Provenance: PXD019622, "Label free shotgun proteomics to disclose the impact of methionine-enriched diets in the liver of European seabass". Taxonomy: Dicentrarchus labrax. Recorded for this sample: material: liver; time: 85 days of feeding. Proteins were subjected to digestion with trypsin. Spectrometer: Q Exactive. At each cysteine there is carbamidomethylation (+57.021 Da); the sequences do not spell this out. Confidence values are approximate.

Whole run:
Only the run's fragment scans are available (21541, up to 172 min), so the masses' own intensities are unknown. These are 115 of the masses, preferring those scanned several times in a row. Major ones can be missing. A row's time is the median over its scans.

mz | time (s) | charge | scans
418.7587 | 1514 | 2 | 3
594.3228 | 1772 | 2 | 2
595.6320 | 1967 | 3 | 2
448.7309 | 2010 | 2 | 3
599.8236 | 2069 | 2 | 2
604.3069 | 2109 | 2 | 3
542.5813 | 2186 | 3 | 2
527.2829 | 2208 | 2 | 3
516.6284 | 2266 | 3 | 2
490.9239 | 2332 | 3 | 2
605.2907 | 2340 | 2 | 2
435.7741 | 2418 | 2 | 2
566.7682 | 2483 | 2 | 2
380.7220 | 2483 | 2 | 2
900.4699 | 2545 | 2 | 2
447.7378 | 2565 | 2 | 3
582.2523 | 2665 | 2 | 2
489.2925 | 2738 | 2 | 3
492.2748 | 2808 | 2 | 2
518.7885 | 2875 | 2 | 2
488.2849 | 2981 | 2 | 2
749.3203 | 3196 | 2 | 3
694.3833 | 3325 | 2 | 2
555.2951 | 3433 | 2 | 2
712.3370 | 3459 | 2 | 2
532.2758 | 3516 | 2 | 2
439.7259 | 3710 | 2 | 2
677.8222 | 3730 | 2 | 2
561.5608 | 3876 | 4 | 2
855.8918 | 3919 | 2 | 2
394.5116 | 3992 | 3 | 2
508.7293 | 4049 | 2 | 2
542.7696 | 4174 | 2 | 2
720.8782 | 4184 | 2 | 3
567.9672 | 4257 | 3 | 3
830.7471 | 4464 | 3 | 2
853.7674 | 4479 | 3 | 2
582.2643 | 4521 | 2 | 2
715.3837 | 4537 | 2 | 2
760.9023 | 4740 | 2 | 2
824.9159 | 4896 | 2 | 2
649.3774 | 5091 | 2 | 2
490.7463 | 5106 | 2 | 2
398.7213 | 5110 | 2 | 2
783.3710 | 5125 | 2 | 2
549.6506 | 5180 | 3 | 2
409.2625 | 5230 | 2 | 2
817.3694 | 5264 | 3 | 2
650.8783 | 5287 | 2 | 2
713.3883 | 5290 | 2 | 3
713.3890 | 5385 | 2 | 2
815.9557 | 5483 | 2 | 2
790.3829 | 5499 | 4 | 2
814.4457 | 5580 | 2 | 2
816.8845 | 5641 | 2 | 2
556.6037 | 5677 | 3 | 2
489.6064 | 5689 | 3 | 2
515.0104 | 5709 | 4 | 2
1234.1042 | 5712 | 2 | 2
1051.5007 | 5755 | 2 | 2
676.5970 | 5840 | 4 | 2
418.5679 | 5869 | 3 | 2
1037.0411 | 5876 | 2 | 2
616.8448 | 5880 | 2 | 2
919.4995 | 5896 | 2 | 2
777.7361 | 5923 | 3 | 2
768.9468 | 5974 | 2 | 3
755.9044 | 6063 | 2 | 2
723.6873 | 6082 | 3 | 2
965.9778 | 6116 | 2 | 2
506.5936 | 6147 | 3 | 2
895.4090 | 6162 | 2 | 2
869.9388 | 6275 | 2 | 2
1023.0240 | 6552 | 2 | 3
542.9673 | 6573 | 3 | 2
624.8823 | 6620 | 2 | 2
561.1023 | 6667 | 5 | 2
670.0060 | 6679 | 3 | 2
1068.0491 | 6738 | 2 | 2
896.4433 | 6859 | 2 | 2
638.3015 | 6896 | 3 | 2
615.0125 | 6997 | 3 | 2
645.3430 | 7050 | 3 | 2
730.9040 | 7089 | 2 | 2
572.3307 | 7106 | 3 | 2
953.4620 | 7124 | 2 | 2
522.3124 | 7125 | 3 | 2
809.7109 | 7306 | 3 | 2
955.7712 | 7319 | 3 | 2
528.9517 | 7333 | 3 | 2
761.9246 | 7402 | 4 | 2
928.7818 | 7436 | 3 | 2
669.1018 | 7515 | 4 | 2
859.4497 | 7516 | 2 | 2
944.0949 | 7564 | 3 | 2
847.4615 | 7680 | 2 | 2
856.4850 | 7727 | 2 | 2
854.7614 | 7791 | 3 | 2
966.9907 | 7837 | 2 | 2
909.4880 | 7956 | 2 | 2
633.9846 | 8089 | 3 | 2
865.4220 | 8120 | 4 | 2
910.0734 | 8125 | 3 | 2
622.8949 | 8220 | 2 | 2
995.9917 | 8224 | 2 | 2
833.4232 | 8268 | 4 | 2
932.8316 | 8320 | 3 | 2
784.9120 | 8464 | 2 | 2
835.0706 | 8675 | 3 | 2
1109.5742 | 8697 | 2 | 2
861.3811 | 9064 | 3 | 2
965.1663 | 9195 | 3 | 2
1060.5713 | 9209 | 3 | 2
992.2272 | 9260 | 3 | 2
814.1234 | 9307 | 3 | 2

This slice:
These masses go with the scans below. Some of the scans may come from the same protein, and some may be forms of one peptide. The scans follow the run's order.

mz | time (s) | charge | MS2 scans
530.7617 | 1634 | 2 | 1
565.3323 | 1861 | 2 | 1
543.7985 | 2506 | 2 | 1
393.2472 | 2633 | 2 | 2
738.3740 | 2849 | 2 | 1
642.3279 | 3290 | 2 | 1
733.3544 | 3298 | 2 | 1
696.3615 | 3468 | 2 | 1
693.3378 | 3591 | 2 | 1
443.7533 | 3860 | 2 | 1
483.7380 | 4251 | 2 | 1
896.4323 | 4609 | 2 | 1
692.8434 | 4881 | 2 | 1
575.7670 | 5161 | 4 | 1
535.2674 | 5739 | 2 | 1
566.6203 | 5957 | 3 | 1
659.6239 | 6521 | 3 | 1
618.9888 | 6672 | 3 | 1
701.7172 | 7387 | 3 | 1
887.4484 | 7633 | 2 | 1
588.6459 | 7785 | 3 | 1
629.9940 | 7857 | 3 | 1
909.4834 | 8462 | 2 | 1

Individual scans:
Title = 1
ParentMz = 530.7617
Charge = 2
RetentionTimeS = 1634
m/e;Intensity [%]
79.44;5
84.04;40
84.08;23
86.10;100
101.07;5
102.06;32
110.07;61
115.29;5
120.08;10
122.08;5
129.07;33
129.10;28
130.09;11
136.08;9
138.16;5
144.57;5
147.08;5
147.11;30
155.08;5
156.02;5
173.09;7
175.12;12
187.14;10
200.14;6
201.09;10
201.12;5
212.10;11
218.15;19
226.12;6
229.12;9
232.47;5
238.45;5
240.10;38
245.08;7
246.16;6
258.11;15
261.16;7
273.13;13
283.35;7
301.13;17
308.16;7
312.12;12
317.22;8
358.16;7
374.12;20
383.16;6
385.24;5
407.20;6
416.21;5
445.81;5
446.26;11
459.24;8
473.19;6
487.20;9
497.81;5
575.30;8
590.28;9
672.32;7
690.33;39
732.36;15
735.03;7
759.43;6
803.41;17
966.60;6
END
Assignment: EQIDEEVAK
Match confidence: confident
Alternatives: -
Matched peaks: E-18 immonium at 84.04, K-17 immonium at 84.08, L/I immonium at 86.10, Q immonium at 101.07, a(1) at 102.06, y(1)-18 at 129.10, y(1)-17 at 130.09, y(1) at 147.11, y(2)-18 at 200.14, y(2)-17 at 201.12, y(2) at 218.15, b(2)-18 at 240.10, b(2) at 258.11, y(3) at 317.22, internal IDE at 358.16, internal DEE at 374.12, y(4) at 446.26, internal DEEV at 473.19, internal IDEE at 487.20, y(5) at 575.30, y(6)-18 at 672.32, y(6) at 690.33, y(7) at 803.41

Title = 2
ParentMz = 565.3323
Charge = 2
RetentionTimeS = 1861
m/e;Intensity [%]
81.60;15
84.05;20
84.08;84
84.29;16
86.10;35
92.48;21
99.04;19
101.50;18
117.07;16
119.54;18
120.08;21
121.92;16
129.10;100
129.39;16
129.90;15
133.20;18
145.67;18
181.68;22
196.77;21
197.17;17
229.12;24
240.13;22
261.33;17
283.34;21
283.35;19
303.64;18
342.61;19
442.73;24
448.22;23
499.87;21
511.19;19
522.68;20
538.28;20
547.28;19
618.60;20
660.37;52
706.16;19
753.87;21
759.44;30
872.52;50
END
Assignment: KELVLVEGSR
Match confidence: confident
Alternatives: -
Matched peaks: E-18 immonium at 84.05, K-17 immonium at 84.08, L/I immonium at 86.10, b(2)-18 at 240.13, y(4) at 448.22, y(5) at 547.28, y(6) at 660.37, y(7) at 759.44, y(8) at 872.52

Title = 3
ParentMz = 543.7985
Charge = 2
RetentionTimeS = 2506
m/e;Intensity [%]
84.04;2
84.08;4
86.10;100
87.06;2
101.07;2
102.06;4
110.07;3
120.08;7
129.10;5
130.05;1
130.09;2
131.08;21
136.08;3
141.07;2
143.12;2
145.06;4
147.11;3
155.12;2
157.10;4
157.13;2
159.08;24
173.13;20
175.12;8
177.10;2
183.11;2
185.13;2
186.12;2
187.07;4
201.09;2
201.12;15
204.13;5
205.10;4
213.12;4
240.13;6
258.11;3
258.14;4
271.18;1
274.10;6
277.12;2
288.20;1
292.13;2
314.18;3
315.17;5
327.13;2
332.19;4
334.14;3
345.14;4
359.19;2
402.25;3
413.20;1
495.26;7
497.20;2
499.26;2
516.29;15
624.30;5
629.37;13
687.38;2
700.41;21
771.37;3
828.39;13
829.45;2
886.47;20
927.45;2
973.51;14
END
Assignment: ISGEALNNIR
Match confidence: confident
Alternatives: -
Matched peaks: E-18 immonium at 84.04, L/I immonium at 86.10, N immonium at 87.06, E immonium at 102.06, internal SG at 145.06, internal AL-28 at 157.13, a(2) at 173.13, y(1) at 175.12, b(2)-18 at 183.11, internal AL at 185.13, internal GE at 187.07, internal EA at 201.09, b(2) at 201.12, b(3)-18 at 240.13, internal GEA at 258.11, b(3) at 258.14, y(2)-17 at 271.18, internal SGE at 274.10, y(2) at 288.20, internal SGEA at 345.14, y(3) at 402.25, y(4)-17 at 499.26, y(4) at 516.29, y(5) at 629.37, y(6) at 700.41, y(7) at 829.45, y(8) at 886.47, y(9) at 973.51
Another precursor seems to contribute: SAVGFEYQGK (2+, m/z 543.27): y(1) at 147.11, b(2) at 159.08, y(2) at 204.13, b(4) at 315.17, y(3) at 332.19, y(4) at 495.26, y(5) at 624.30, y(6) at 771.37, y(7) at 828.39, y(8) at 927.45

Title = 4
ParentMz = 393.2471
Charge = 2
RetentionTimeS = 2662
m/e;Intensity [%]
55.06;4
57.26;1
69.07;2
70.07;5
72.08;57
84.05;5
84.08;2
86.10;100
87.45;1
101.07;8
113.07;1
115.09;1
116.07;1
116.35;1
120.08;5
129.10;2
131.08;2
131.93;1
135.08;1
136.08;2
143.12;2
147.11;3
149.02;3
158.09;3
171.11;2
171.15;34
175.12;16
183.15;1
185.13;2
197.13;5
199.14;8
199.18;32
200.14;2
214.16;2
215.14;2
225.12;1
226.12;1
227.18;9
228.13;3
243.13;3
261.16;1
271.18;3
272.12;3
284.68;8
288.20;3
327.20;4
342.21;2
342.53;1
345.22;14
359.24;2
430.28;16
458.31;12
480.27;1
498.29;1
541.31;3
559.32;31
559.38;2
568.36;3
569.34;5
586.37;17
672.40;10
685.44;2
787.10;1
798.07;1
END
Assignment: ILEAALR
Match confidence: confident
Alternatives: -
Matched peaks: E-18 immonium at 84.05, L/I immonium at 86.10, y(1)-17 at 158.09, y(1) at 175.12, internal AL at 185.13, a(2) at 199.18, internal LE-28 at 215.14, internal LE-18 at 225.12, b(2) at 227.18, internal LE at 243.13, y(2)-17 at 271.18, internal EAA at 272.12, y(2) at 288.20, y(3)-17 at 342.21, y(3) at 359.24, y(4) at 430.28, b(5) at 498.29, y(5)-18 at 541.31, y(5) at 559.32, y(6) at 672.40

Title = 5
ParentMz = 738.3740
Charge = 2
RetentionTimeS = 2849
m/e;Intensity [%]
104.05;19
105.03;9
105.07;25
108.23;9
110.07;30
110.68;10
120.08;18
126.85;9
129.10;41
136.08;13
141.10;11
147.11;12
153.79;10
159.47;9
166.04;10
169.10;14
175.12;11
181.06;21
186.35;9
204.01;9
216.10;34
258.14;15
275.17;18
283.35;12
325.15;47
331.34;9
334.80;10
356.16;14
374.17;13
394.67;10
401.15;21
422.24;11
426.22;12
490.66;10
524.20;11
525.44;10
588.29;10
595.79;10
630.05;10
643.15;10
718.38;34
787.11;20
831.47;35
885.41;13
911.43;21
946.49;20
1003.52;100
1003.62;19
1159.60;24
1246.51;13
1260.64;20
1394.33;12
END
Assignment: SQTGVGDLSTQNIR
Match confidence: confident
Alternatives: -
Matched peaks: y(1) at 175.12, b(2) at 216.10, internal TGV at 258.14, b(4)-18 at 356.16, b(4) at 374.17, y(6) at 718.38, y(7) at 831.47, y(8) at 946.49, y(9) at 1003.52, y(11) at 1159.60, y(12) at 1260.64

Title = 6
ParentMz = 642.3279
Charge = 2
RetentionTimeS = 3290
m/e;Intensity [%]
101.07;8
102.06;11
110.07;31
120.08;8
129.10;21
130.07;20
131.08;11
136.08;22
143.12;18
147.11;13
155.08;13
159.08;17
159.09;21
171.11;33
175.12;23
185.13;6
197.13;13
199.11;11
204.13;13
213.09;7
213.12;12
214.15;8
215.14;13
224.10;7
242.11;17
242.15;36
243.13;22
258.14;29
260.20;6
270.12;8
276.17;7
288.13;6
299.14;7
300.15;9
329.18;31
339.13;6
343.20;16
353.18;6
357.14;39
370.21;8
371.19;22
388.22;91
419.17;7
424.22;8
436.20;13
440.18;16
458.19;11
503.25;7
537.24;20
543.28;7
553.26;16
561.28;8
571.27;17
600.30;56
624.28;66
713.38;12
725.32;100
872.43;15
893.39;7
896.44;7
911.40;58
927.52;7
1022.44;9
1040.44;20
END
Assignment: PGSDTIIPDPSGK
Match confidence: confident
Alternatives: -
Matched peaks: y(1)-18 at 129.10, y(1) at 147.11, b(2) at 155.08, y(2) at 204.13, b(3)-18 at 224.10, b(3) at 242.11, b(4)-18 at 339.13, b(4) at 357.14, y(4)-18 at 370.21, y(4)-17 at 371.19, y(4) at 388.22, b(5)-18 at 440.18, b(5) at 458.19, y(5) at 503.25, a(6) at 543.28, b(6)-18 at 553.26, b(6) at 571.27, y(6) at 600.30, y(7) at 713.38, b(9) at 896.44, y(9) at 927.52

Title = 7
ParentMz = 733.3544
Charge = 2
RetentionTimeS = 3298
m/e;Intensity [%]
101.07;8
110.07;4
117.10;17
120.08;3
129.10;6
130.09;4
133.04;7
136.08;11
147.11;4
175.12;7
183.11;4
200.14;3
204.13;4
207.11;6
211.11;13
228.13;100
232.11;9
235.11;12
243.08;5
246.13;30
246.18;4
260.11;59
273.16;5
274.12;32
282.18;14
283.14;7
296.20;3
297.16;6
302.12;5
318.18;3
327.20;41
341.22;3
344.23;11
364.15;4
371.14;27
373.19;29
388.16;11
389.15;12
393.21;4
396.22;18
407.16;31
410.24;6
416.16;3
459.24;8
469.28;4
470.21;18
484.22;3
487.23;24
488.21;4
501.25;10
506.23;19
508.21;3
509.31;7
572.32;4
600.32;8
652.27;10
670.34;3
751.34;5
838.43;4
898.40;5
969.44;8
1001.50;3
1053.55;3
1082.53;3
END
Assignment: PGQTLAFVGSSGCGK
Match confidence: fairly confident
Alternatives: -
Matched peaks: Q immonium at 101.07, F immonium at 120.08, y(1)-18 at 129.10, y(1)-17 at 130.09, C(cam) immonium at 133.04, y(1) at 147.11, y(2) at 204.13, b(3) at 283.14, y(5) at 508.21, y(7) at 652.27, y(8) at 751.34, y(9) at 898.40, y(10) at 969.44, y(11) at 1082.53

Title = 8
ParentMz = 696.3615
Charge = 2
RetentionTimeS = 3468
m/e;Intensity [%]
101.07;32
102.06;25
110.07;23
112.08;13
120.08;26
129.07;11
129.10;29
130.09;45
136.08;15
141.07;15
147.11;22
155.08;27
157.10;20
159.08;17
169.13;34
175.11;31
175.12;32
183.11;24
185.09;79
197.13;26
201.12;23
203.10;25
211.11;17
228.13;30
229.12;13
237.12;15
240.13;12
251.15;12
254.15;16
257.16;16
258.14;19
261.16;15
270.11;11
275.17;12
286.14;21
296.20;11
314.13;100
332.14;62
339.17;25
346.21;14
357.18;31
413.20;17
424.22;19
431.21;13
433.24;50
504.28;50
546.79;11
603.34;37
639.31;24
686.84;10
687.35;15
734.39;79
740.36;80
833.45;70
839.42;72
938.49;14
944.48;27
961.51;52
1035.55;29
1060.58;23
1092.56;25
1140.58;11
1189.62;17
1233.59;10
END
Assignment: TTEVQVMVASAQK
Match confidence: confident
Alternatives: -
Matched peaks: Q immonium at 101.07, E immonium at 102.06, y(1)-18 at 129.10, y(1)-17 at 130.09, internal AS-18 at 141.07, y(1) at 147.11, internal AS at 159.08, a(2) at 175.11, b(2)-18 at 185.09, internal EV-28 at 201.12, b(2) at 203.10, internal EV-18 at 211.11, internal VQ at 228.13, internal EV at 229.12, y(2)-18 at 257.16, y(2)-17 at 258.14, y(2) at 275.17, b(3)-18 at 314.13, b(3) at 332.14, internal EVQ-18 at 339.17, y(3) at 346.21, internal EVQ at 357.18, b(4)-18 at 413.20, b(4) at 431.21, y(4) at 433.24, y(5) at 504.28, y(6) at 603.34, y(7) at 734.39, y(8) at 833.45, y(9)-17 at 944.48, y(9) at 961.51, y(10) at 1060.58, y(11) at 1189.62

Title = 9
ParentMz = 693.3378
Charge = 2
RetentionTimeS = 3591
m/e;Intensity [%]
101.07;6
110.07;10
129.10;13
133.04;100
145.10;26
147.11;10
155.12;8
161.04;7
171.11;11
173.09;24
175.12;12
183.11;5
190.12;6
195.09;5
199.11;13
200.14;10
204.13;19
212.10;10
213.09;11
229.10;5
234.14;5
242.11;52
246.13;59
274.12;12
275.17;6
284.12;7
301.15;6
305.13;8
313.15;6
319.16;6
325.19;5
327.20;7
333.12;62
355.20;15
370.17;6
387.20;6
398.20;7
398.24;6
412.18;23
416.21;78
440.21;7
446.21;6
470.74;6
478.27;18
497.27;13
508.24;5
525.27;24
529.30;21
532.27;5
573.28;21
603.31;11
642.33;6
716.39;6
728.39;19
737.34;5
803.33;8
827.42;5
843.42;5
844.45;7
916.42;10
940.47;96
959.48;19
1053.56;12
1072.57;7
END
Assignment: TACLPDAQLPDGK
Match confidence: confident
Alternatives: -
Matched peaks: Q immonium at 101.07, y(1)-18 at 129.10, C(cam) immonium at 133.04, a(2) at 145.10, y(1) at 147.11, b(2) at 173.09, y(2) at 204.13, internal PDA at 284.12, y(3)-18 at 301.15, a(3) at 305.13, y(3) at 319.16, b(3) at 333.12, y(4)-18 at 398.20, internal PDAQ at 412.18, y(4) at 416.21, b(4) at 446.21, y(9)^2 at 470.74, internal PDAQL at 525.27, y(5) at 529.30, y(7) at 728.39, y(8) at 843.42, y(9) at 940.47, y(10) at 1053.56

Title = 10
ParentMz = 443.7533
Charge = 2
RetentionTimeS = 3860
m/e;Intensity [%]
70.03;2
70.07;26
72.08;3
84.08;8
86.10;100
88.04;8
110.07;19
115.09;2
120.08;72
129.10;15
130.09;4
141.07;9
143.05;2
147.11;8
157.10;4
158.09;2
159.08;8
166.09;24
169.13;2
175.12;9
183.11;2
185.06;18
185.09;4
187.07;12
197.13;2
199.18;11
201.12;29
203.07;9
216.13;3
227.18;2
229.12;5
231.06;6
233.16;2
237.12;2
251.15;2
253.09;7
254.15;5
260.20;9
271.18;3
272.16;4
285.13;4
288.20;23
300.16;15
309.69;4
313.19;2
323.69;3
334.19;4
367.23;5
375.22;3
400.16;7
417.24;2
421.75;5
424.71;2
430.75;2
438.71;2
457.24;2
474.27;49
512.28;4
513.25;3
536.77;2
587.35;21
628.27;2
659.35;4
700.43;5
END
Assignment: ADLIGEIR
Match confidence: confident
Alternatives: -
Matched peaks: L/I immonium at 86.10, D immonium at 88.04, y(1)-17 at 158.09, a(2) at 159.08, y(1) at 175.12, b(2) at 187.07, y(2)-17 at 271.18, a(3) at 272.16, y(2) at 288.20, b(3) at 300.16, y(3) at 417.24, y(4)-17 at 457.24, y(4) at 474.27, y(5) at 587.35, y(6) at 700.43
Another precursor seems to contribute: DLFHDLK (2+, m/z 444.23): y(1) at 147.11, b(2) at 229.12, y(2) at 260.20, y(3) at 375.22, y(4) at 512.28, b(4) at 513.25, b(5) at 628.27, y(5) at 659.35

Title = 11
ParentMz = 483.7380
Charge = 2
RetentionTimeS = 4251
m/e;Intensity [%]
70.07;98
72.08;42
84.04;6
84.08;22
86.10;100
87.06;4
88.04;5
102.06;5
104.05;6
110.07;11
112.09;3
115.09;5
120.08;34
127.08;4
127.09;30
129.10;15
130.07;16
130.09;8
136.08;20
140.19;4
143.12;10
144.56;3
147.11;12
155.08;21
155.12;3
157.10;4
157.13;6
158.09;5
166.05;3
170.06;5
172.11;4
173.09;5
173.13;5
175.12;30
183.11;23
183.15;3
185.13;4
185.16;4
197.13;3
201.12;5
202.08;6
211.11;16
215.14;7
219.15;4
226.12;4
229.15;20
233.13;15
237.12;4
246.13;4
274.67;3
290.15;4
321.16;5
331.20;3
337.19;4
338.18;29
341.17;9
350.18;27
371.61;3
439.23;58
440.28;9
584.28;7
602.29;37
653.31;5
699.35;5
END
Assignment: [Gln->pyro-Glu]-QVGPYTYR
Match confidence: confident
Alternatives: -
Matched peaks: P immonium at 70.07, V immonium at 72.08, a(1) at 84.04, R-17 immonium at 112.09, internal GP-28 at 127.09, internal VG-28 at 129.10, Y immonium at 136.08, internal GP at 155.08, internal VG at 157.10, y(1)-17 at 158.09, y(1) at 175.12, a(2) at 183.11, b(2) at 211.11, y(2)-17 at 321.16, y(2) at 338.18, y(5)-18^2 at 341.17, y(5)^2 at 350.18, y(3) at 439.23, y(4)-18 at 584.28, y(4) at 602.29, y(5) at 699.35

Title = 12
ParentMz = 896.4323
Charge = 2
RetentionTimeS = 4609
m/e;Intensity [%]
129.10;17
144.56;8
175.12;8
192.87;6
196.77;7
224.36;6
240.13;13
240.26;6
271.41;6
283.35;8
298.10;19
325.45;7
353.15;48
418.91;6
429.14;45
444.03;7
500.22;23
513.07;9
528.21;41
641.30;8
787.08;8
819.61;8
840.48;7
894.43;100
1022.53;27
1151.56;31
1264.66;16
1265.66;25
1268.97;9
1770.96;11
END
Assignment: [Gln->pyro-Glu]-QGEMVLEKPYSEATAR
Match confidence: fairly confident
Alternatives: -
Matched peaks: y(1) at 175.12, b(3) at 298.10, b(4) at 429.14, a(5) at 500.22, b(5) at 528.21, b(6) at 641.30, y(8) at 894.43, y(9) at 1022.53, y(10) at 1151.56, y(11) at 1264.66, y(11) 13C at 1265.66

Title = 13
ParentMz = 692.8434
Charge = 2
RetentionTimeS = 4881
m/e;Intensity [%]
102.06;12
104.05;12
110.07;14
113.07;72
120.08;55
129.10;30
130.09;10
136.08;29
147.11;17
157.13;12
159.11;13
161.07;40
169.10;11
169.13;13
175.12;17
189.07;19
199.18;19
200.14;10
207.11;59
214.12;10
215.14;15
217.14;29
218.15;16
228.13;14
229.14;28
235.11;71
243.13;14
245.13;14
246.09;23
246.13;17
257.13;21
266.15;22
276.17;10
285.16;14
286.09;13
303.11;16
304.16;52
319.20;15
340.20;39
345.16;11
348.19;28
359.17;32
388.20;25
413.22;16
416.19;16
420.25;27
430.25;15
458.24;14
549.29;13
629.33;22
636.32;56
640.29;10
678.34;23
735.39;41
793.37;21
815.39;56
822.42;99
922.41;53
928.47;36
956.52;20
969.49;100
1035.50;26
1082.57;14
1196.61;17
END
Assignment: GMGGLFSVSETTAK
Match confidence: confident
Alternatives: -
Matched peaks: E immonium at 102.06, M immonium at 104.05, F immonium at 120.08, y(1)-18 at 129.10, y(1)-17 at 130.09, y(1) at 147.11, a(2) at 161.07, b(2) at 189.07, y(2)-18 at 200.14, y(2) at 218.15, internal GGL at 228.13, b(3) at 246.09, b(4) at 303.11, y(3) at 319.20, internal LFS at 348.19, internal MGGL at 359.17, a(5) at 388.20, b(5) at 416.19, y(4) at 420.25, y(5) at 549.29, y(6) at 636.32, y(7) at 735.39, y(8) at 822.42, y(9) at 969.49, y(10) at 1082.57, y(12) at 1196.61

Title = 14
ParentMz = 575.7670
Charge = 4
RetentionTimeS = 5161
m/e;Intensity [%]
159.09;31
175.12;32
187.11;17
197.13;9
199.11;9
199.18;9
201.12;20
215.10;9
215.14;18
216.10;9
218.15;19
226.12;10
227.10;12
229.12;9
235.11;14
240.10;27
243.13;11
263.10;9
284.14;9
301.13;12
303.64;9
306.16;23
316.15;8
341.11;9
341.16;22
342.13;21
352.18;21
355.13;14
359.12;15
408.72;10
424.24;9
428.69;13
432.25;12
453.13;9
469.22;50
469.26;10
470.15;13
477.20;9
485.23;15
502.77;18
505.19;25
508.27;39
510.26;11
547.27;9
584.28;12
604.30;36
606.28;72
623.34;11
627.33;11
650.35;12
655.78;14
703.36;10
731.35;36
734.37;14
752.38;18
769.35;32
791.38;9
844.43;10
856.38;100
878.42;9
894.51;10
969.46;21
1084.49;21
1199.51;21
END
Assignment: FDKGPWLEQDDISYHYMR
Match confidence: confident
Alternatives: -
Matched peaks: W immonium at 159.09, y(1) at 175.12, internal IS at 201.12, internal LE-28 at 215.14, b(4)-17^2 at 216.10, internal DI at 229.12, a(2) at 235.11, internal LE at 243.13, b(2) at 263.10, internal PW at 284.14, internal YH at 301.13, y(4)^2 at 303.64, y(2) at 306.16, internal DIS at 316.15, internal GPW at 341.16, internal QDD at 359.12, y(6)^2 at 428.69, y(3) at 469.22, internal KGPW at 469.26, y(7)^2 at 485.23, y(4) at 606.28, y(10)-17^2 at 655.78, a(6) at 703.36, b(6) at 731.35, y(5) at 769.35, b(7) at 844.43, y(6) at 856.38, y(7) at 969.46, y(8) at 1084.49, y(9) at 1199.51

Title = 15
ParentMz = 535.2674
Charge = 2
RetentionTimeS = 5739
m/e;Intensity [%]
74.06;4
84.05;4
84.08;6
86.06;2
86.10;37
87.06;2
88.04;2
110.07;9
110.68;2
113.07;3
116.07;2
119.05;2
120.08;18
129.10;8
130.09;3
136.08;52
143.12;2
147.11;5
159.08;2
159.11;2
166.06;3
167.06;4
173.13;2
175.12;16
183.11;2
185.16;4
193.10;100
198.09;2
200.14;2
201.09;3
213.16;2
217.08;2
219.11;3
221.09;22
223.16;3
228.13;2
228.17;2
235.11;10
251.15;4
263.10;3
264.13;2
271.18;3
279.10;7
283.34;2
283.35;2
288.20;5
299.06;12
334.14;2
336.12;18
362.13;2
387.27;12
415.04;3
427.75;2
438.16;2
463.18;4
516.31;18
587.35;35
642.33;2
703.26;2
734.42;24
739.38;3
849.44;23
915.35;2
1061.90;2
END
Assignment: GYDFAEVLR
Match confidence: confident
Alternatives: -
Matched peaks: E-18 immonium at 84.05, L/I immonium at 86.10, D immonium at 88.04, F immonium at 120.08, Y immonium at 136.08, y(1) at 175.12, internal VL-28 at 185.16, a(2) at 193.10, internal AE at 201.09, internal VL at 213.16, internal FA at 219.11, b(2) at 221.09, internal DF-28 at 235.11, internal DF at 263.10, y(2)-17 at 271.18, internal YD at 279.10, y(2) at 288.20, internal DFA at 334.14, b(3) at 336.12, y(3) at 387.27, internal DFAE at 463.18, y(4) at 516.31, y(5) at 587.35, y(6) at 734.42, y(7) at 849.44

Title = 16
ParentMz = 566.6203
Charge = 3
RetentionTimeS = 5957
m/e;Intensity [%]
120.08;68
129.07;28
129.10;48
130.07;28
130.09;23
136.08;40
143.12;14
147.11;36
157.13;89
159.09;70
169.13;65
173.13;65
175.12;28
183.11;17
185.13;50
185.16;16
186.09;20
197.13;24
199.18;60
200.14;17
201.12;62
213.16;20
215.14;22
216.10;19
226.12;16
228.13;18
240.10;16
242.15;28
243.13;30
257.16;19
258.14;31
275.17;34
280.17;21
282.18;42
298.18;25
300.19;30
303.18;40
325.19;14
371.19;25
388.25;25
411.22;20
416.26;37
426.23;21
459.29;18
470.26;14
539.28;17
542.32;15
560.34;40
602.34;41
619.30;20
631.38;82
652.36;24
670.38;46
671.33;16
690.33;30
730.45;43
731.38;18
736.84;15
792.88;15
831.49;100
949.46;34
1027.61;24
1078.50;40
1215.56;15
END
Assignment: ALANLHESMEWLAGR
Match confidence: confident
Alternatives: -
Matched peaks: a(2) at 157.13, W immonium at 159.09, y(1) at 175.12, b(2) at 185.13, internal LAG at 242.15, y(3) at 303.18, y(4) at 416.26, y(5) at 602.34, y(6) at 731.38, y(8) at 949.46, y(9) at 1078.50, y(10) at 1215.56
Another precursor seems to contribute: LSVLEQPVTVATAIQK (3+, m/z 566.33): y(1) at 147.11, b(2) at 201.12, y(2) at 275.17, b(3) at 300.19, y(3) at 388.25, y(4) at 459.29, b(5) at 542.32, y(5) at 560.34, y(6) at 631.38, b(6) at 670.38, y(7) at 730.45, y(8) at 831.49, y(10) at 1027.61

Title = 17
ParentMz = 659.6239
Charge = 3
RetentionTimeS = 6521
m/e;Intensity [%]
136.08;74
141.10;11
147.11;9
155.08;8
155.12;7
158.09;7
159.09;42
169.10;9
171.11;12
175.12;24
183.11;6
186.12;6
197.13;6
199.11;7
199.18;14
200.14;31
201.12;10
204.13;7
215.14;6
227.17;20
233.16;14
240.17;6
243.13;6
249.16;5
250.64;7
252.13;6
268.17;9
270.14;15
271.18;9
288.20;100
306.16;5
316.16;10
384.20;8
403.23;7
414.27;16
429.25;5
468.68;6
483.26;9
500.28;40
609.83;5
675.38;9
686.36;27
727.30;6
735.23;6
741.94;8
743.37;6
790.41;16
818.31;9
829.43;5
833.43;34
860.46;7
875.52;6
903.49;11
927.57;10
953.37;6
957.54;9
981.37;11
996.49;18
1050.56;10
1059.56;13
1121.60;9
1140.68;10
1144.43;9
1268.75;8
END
Assignment: VFHCNCYYFWPDLR
Match confidence: confident
Alternatives: -
Matched peaks: Y immonium at 136.08, y(1)-17 at 158.09, W immonium at 159.09, y(1) at 175.12, y(4)^2 at 250.64, y(2)-17 at 271.18, y(2) at 288.20, b(3) at 384.20, y(3) at 403.23, y(4)-17 at 483.26, y(4) at 500.28, y(5) at 686.36, b(6) at 818.31, y(6) at 833.43, a(7) at 953.37, b(7) at 981.37, y(7) at 996.49, b(8) at 1144.43

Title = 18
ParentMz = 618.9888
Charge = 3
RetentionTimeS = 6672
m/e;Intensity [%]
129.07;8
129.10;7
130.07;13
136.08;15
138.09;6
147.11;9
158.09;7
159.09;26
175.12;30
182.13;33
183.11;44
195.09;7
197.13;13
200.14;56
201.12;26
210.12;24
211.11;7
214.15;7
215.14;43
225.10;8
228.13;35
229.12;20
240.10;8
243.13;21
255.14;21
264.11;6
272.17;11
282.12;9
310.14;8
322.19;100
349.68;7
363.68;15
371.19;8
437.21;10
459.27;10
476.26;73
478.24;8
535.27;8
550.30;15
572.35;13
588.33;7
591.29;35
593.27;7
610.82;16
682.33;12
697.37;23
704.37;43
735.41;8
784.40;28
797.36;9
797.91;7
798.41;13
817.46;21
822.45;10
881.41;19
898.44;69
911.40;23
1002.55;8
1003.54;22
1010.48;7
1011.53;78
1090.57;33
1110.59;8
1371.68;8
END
Assignment: LEQLSGHSWLLDGFPR
Match confidence: confident
Alternatives: -
Matched peaks: y(1)-17 at 158.09, W immonium at 159.09, y(1) at 175.12, y(3)^2 at 210.12, a(2) at 215.14, b(2) at 243.13, y(2)-17 at 255.14, internal SGH-18 at 264.11, y(2) at 272.17, internal SGH at 282.12, b(3) at 371.19, y(4) at 476.26, y(5) at 591.29, y(6) at 704.37, y(14)-18^2 at 797.91, y(14)-17^2 at 798.41, y(7) at 817.46, y(8) at 1003.54, y(9) at 1090.57, y(12) at 1371.68

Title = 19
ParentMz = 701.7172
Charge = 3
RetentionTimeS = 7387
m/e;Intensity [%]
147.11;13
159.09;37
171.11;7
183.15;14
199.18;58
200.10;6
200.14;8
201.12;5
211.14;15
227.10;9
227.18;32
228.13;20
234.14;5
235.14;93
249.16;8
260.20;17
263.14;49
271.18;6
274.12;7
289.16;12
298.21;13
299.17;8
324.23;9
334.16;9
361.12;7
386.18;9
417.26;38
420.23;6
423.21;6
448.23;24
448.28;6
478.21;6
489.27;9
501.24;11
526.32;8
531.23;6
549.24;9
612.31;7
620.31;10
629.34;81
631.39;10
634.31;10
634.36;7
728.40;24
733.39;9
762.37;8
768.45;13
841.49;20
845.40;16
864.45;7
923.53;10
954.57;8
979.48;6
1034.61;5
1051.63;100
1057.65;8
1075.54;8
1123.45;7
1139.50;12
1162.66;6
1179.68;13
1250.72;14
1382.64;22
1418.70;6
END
Assignment: VYIGSFWAQPLLVPDNRK
Match confidence: confident
Alternatives: -
Matched peaks: y(1) at 147.11, W immonium at 159.09, internal IG at 171.11, internal PL-28 at 183.15, internal LL-28 at 199.18, internal AQ at 200.10, internal PL at 211.14, internal LL at 227.18, a(2) at 235.14, b(2) at 263.14, internal PLL at 324.23, internal FW at 334.16, internal WAQ at 386.18, y(3) at 417.26, internal GSFW at 478.21, y(9)^2 at 526.32, y(5)-17 at 612.31, y(5) at 629.34, y(6) at 728.40, y(7) at 841.49, y(8) at 954.57, y(9)-17 at 1034.61, y(9) at 1051.63, y(10)-17 at 1162.66, y(10) at 1179.68, y(11) at 1250.72

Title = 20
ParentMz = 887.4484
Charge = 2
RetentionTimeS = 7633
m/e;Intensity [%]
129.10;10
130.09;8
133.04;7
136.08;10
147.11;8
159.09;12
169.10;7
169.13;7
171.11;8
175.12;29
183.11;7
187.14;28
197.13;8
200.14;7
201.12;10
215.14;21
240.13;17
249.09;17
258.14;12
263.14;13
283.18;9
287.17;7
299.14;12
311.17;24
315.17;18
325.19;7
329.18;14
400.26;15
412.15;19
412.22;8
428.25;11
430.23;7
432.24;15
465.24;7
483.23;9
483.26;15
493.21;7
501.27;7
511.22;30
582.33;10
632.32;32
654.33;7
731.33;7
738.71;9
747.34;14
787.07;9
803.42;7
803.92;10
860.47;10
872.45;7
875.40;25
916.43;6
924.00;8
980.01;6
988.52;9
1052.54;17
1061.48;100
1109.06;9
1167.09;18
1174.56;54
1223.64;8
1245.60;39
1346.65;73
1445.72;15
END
Assignment: LGSAVTAIWQDAEWAR
Match confidence: confident
Alternatives: -
Matched peaks: W immonium at 159.09, b(2) at 171.11, y(1) at 175.12, internal VT-18 at 183.11, internal VT at 201.12, b(3)-18 at 240.13, b(3) at 258.14, b(4)-18 at 311.17, internal GSAV at 315.17, b(4) at 329.18, a(5) at 400.26, b(5) at 428.25, y(3) at 432.24, b(7)-18 at 582.33, y(5) at 632.32, y(6) at 747.34, y(7) at 875.40, y(8) at 1061.48, y(9) at 1174.56, y(10) at 1245.60, y(11) at 1346.65, y(12) at 1445.72

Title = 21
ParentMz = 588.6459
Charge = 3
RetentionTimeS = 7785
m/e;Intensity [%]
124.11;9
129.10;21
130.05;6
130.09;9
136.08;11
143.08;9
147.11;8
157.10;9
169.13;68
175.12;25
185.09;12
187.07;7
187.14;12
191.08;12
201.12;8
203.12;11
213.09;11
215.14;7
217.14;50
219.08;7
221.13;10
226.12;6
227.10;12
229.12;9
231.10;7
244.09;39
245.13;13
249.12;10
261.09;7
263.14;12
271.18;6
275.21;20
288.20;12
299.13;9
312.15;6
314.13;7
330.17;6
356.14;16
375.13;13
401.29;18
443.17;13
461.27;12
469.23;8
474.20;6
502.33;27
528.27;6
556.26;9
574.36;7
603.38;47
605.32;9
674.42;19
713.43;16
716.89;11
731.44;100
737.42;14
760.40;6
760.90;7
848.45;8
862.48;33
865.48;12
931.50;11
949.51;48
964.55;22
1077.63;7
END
Assignment: LMSPEEIVQYIADKK
Match confidence: confident
Alternatives: -
Matched peaks: y(1)-18 at 129.10, y(1)-17 at 130.09, Y immonium at 136.08, y(1) at 147.11, a(2) at 217.14, b(2) at 245.13, y(2) at 275.21, internal SPE at 314.13, internal PEE at 356.14, internal SPEE at 443.17, y(4) at 461.27, internal PEEI at 469.23, y(5) at 574.36, y(12)^2 at 716.89, y(6) at 737.42, y(13)^2 at 760.40, y(13)^2 13C at 760.90, y(7)-17 at 848.45, y(7) at 865.48, y(8) at 964.55, y(9) at 1077.63

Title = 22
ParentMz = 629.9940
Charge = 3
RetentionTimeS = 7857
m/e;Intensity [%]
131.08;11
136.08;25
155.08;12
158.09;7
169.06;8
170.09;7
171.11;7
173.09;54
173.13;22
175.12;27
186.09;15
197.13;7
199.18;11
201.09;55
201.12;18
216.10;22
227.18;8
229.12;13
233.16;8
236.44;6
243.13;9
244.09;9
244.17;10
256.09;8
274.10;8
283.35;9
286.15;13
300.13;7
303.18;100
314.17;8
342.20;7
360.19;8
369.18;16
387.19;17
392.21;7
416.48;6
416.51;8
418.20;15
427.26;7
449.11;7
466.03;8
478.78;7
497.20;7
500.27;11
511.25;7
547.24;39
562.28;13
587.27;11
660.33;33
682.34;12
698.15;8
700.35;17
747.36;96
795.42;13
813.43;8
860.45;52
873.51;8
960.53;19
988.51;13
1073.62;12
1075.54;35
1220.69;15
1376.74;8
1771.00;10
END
Assignment: AELGTDLLSQLSLEDQR
Match confidence: confident
Alternatives: -
Matched peaks: y(1)-17 at 158.09, internal LG at 171.11, a(2) at 173.09, internal LS-28 at 173.13, y(1) at 175.12, internal LL-28 at 199.18, b(2) at 201.09, internal LS at 201.12, internal SQ at 216.10, internal LL at 227.18, internal DL at 229.12, internal EL at 243.13, internal DQ at 244.09, internal GTD-18 at 256.09, internal GTD at 274.10, y(2)-17 at 286.15, y(2) at 303.18, b(3) at 314.17, internal DLL at 342.20, internal LGTD at 387.19, y(3) at 418.20, y(4) at 547.24, b(6) at 587.27, y(5) at 660.33, b(7)-18 at 682.34, b(7) at 700.35, y(6) at 747.36, b(8)-18 at 795.42, b(8) at 813.43, y(7) at 860.45, y(8) at 988.51, y(9) at 1075.54

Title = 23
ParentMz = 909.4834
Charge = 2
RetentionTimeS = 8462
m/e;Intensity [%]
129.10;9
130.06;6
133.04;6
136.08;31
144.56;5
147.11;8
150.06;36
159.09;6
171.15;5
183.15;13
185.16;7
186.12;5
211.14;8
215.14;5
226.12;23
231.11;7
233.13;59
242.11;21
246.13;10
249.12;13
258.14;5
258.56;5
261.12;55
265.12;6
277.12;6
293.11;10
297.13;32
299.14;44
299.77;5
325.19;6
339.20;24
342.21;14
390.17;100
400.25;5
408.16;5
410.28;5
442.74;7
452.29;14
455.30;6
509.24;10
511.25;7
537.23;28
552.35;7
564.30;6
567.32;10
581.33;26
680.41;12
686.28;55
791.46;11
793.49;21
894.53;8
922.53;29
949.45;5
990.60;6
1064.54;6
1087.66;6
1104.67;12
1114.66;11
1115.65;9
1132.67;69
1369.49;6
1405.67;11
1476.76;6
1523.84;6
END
Assignment: KNVPQLLEPIPYEFM
Match confidence: confident
Alternatives: -
Matched peaks: Y immonium at 136.08, y(1) at 150.06, b(2)-17 at 226.12, y(2) at 297.13, b(3)-17 at 325.19, internal PQL at 339.20, b(3) at 342.21, internal PYE at 390.17, y(3)-18 at 408.16, internal PQLL at 452.29, internal PYEF at 537.23, b(5) at 567.32, internal PQLLE at 581.33, b(6) at 680.41, y(5) at 686.28, b(7) at 793.49, b(8) at 922.53, a(10) at 1104.67, b(10)-18 at 1114.66, b(10)-17 at 1115.65, b(10) at 1132.67

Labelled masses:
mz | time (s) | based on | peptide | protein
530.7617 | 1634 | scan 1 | EQIDEEVAK | hars
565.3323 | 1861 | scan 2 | KELVLVEGSR | Lysosome membrane protein 2 (A0A8C4F2D3)
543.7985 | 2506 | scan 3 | ISGEALNNIR | Bile salt export pump (A0A8C4HBF1)
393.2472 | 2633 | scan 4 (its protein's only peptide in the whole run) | ILEAALR | Cytochrome c oxidase subunit 5A, mitochondrial (A0A8C4FHF0) (rests on one peptide)
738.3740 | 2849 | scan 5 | SQTGVGDLSTQNIR | exoc4
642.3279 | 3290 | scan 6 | PGSDTIIPDPSGK | prdx4
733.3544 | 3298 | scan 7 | PGQTLAFVGSSGCGK | Bile salt export pump (A0A8C4HBF1)
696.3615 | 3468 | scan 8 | TTEVQVMVASAQK | hars
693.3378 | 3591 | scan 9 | TACLPDAQLPDGK | trypsin (A0A8C4NXA2)
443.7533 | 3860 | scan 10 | ADLIGEIR | hars
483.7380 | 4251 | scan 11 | [Gln->pyro-Glu]-QVGPYTYR | Lysosome membrane protein 2 (A0A8C4F2D3)
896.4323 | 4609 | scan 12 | [Gln->pyro-Glu]-QGEMVLEKPYSEATAR | afg3l2
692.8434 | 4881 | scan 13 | GMGGLFSVSETTAK | afg3l2
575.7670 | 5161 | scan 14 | FDKGPWLEQDDISYHYMR | ndufa10
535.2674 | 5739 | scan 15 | GYDFAEVLR | a variant or close relative of ehd1a
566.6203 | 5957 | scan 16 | ALANLHESMEWLAGR | exoc4
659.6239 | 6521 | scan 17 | VFHCNCYYFWPDLR | Zgc:194242 (A0A8C4HMD3)
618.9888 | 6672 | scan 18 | LEQLSGHSWLLDGFPR | AK3
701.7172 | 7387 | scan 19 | VYIGSFWAQPLLVPDNRK | ehd1a
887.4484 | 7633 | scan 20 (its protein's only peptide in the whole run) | LGSAVTAIWQDAEWAR | Amine oxidase (A0A8C4EFQ9) (rests on one peptide)
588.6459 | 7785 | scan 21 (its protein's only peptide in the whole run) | LMSPEEIVQYIADKK | ndufab1b (rests on one peptide)
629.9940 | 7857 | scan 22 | AELGTDLLSQLSLEDQR | smc3
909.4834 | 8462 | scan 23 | KNVPQLLEPIPYEFM | rpl21

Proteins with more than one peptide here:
- Scans 1, 8 and 10: 3 peptides of histidine--tRNA ligase (hars, A0A8C4DQZ0). These scans cover residues 29-37, 416-428 and 502-509 of its 515 residues.
- Scans 2 and 11: 2 peptides of Lysosome membrane protein 2 (LOC127370461, A0A8C4F2D3). These scans cover residues 41-50 and 87-94 of its 520 residues.
- Scans 3 and 7: 2 peptides of Bile salt export pump (LOC127378842, A0A8C4HBF1). These scans cover residues 982-991 and 1148-1162 of its 1364 residues.
- Scans 5 and 16: 2 peptides of Exocyst complex component Sec8 (exoc4, A0A8C4I468). These scans cover residues 731-745 and 956-969 of its 995 residues.
- Scans 12 and 13: 2 peptides of AAA+ ATPase domain-containing protein (afg3l2, A0A8P4KQC7). These scans cover residues 283-296 and 679-694 of its 803 residues.
- Scans 15 and 19: 2 peptides of EH domain-containing protein 1 (ehd1a, A0A8C4GNZ1) or of its close relatives.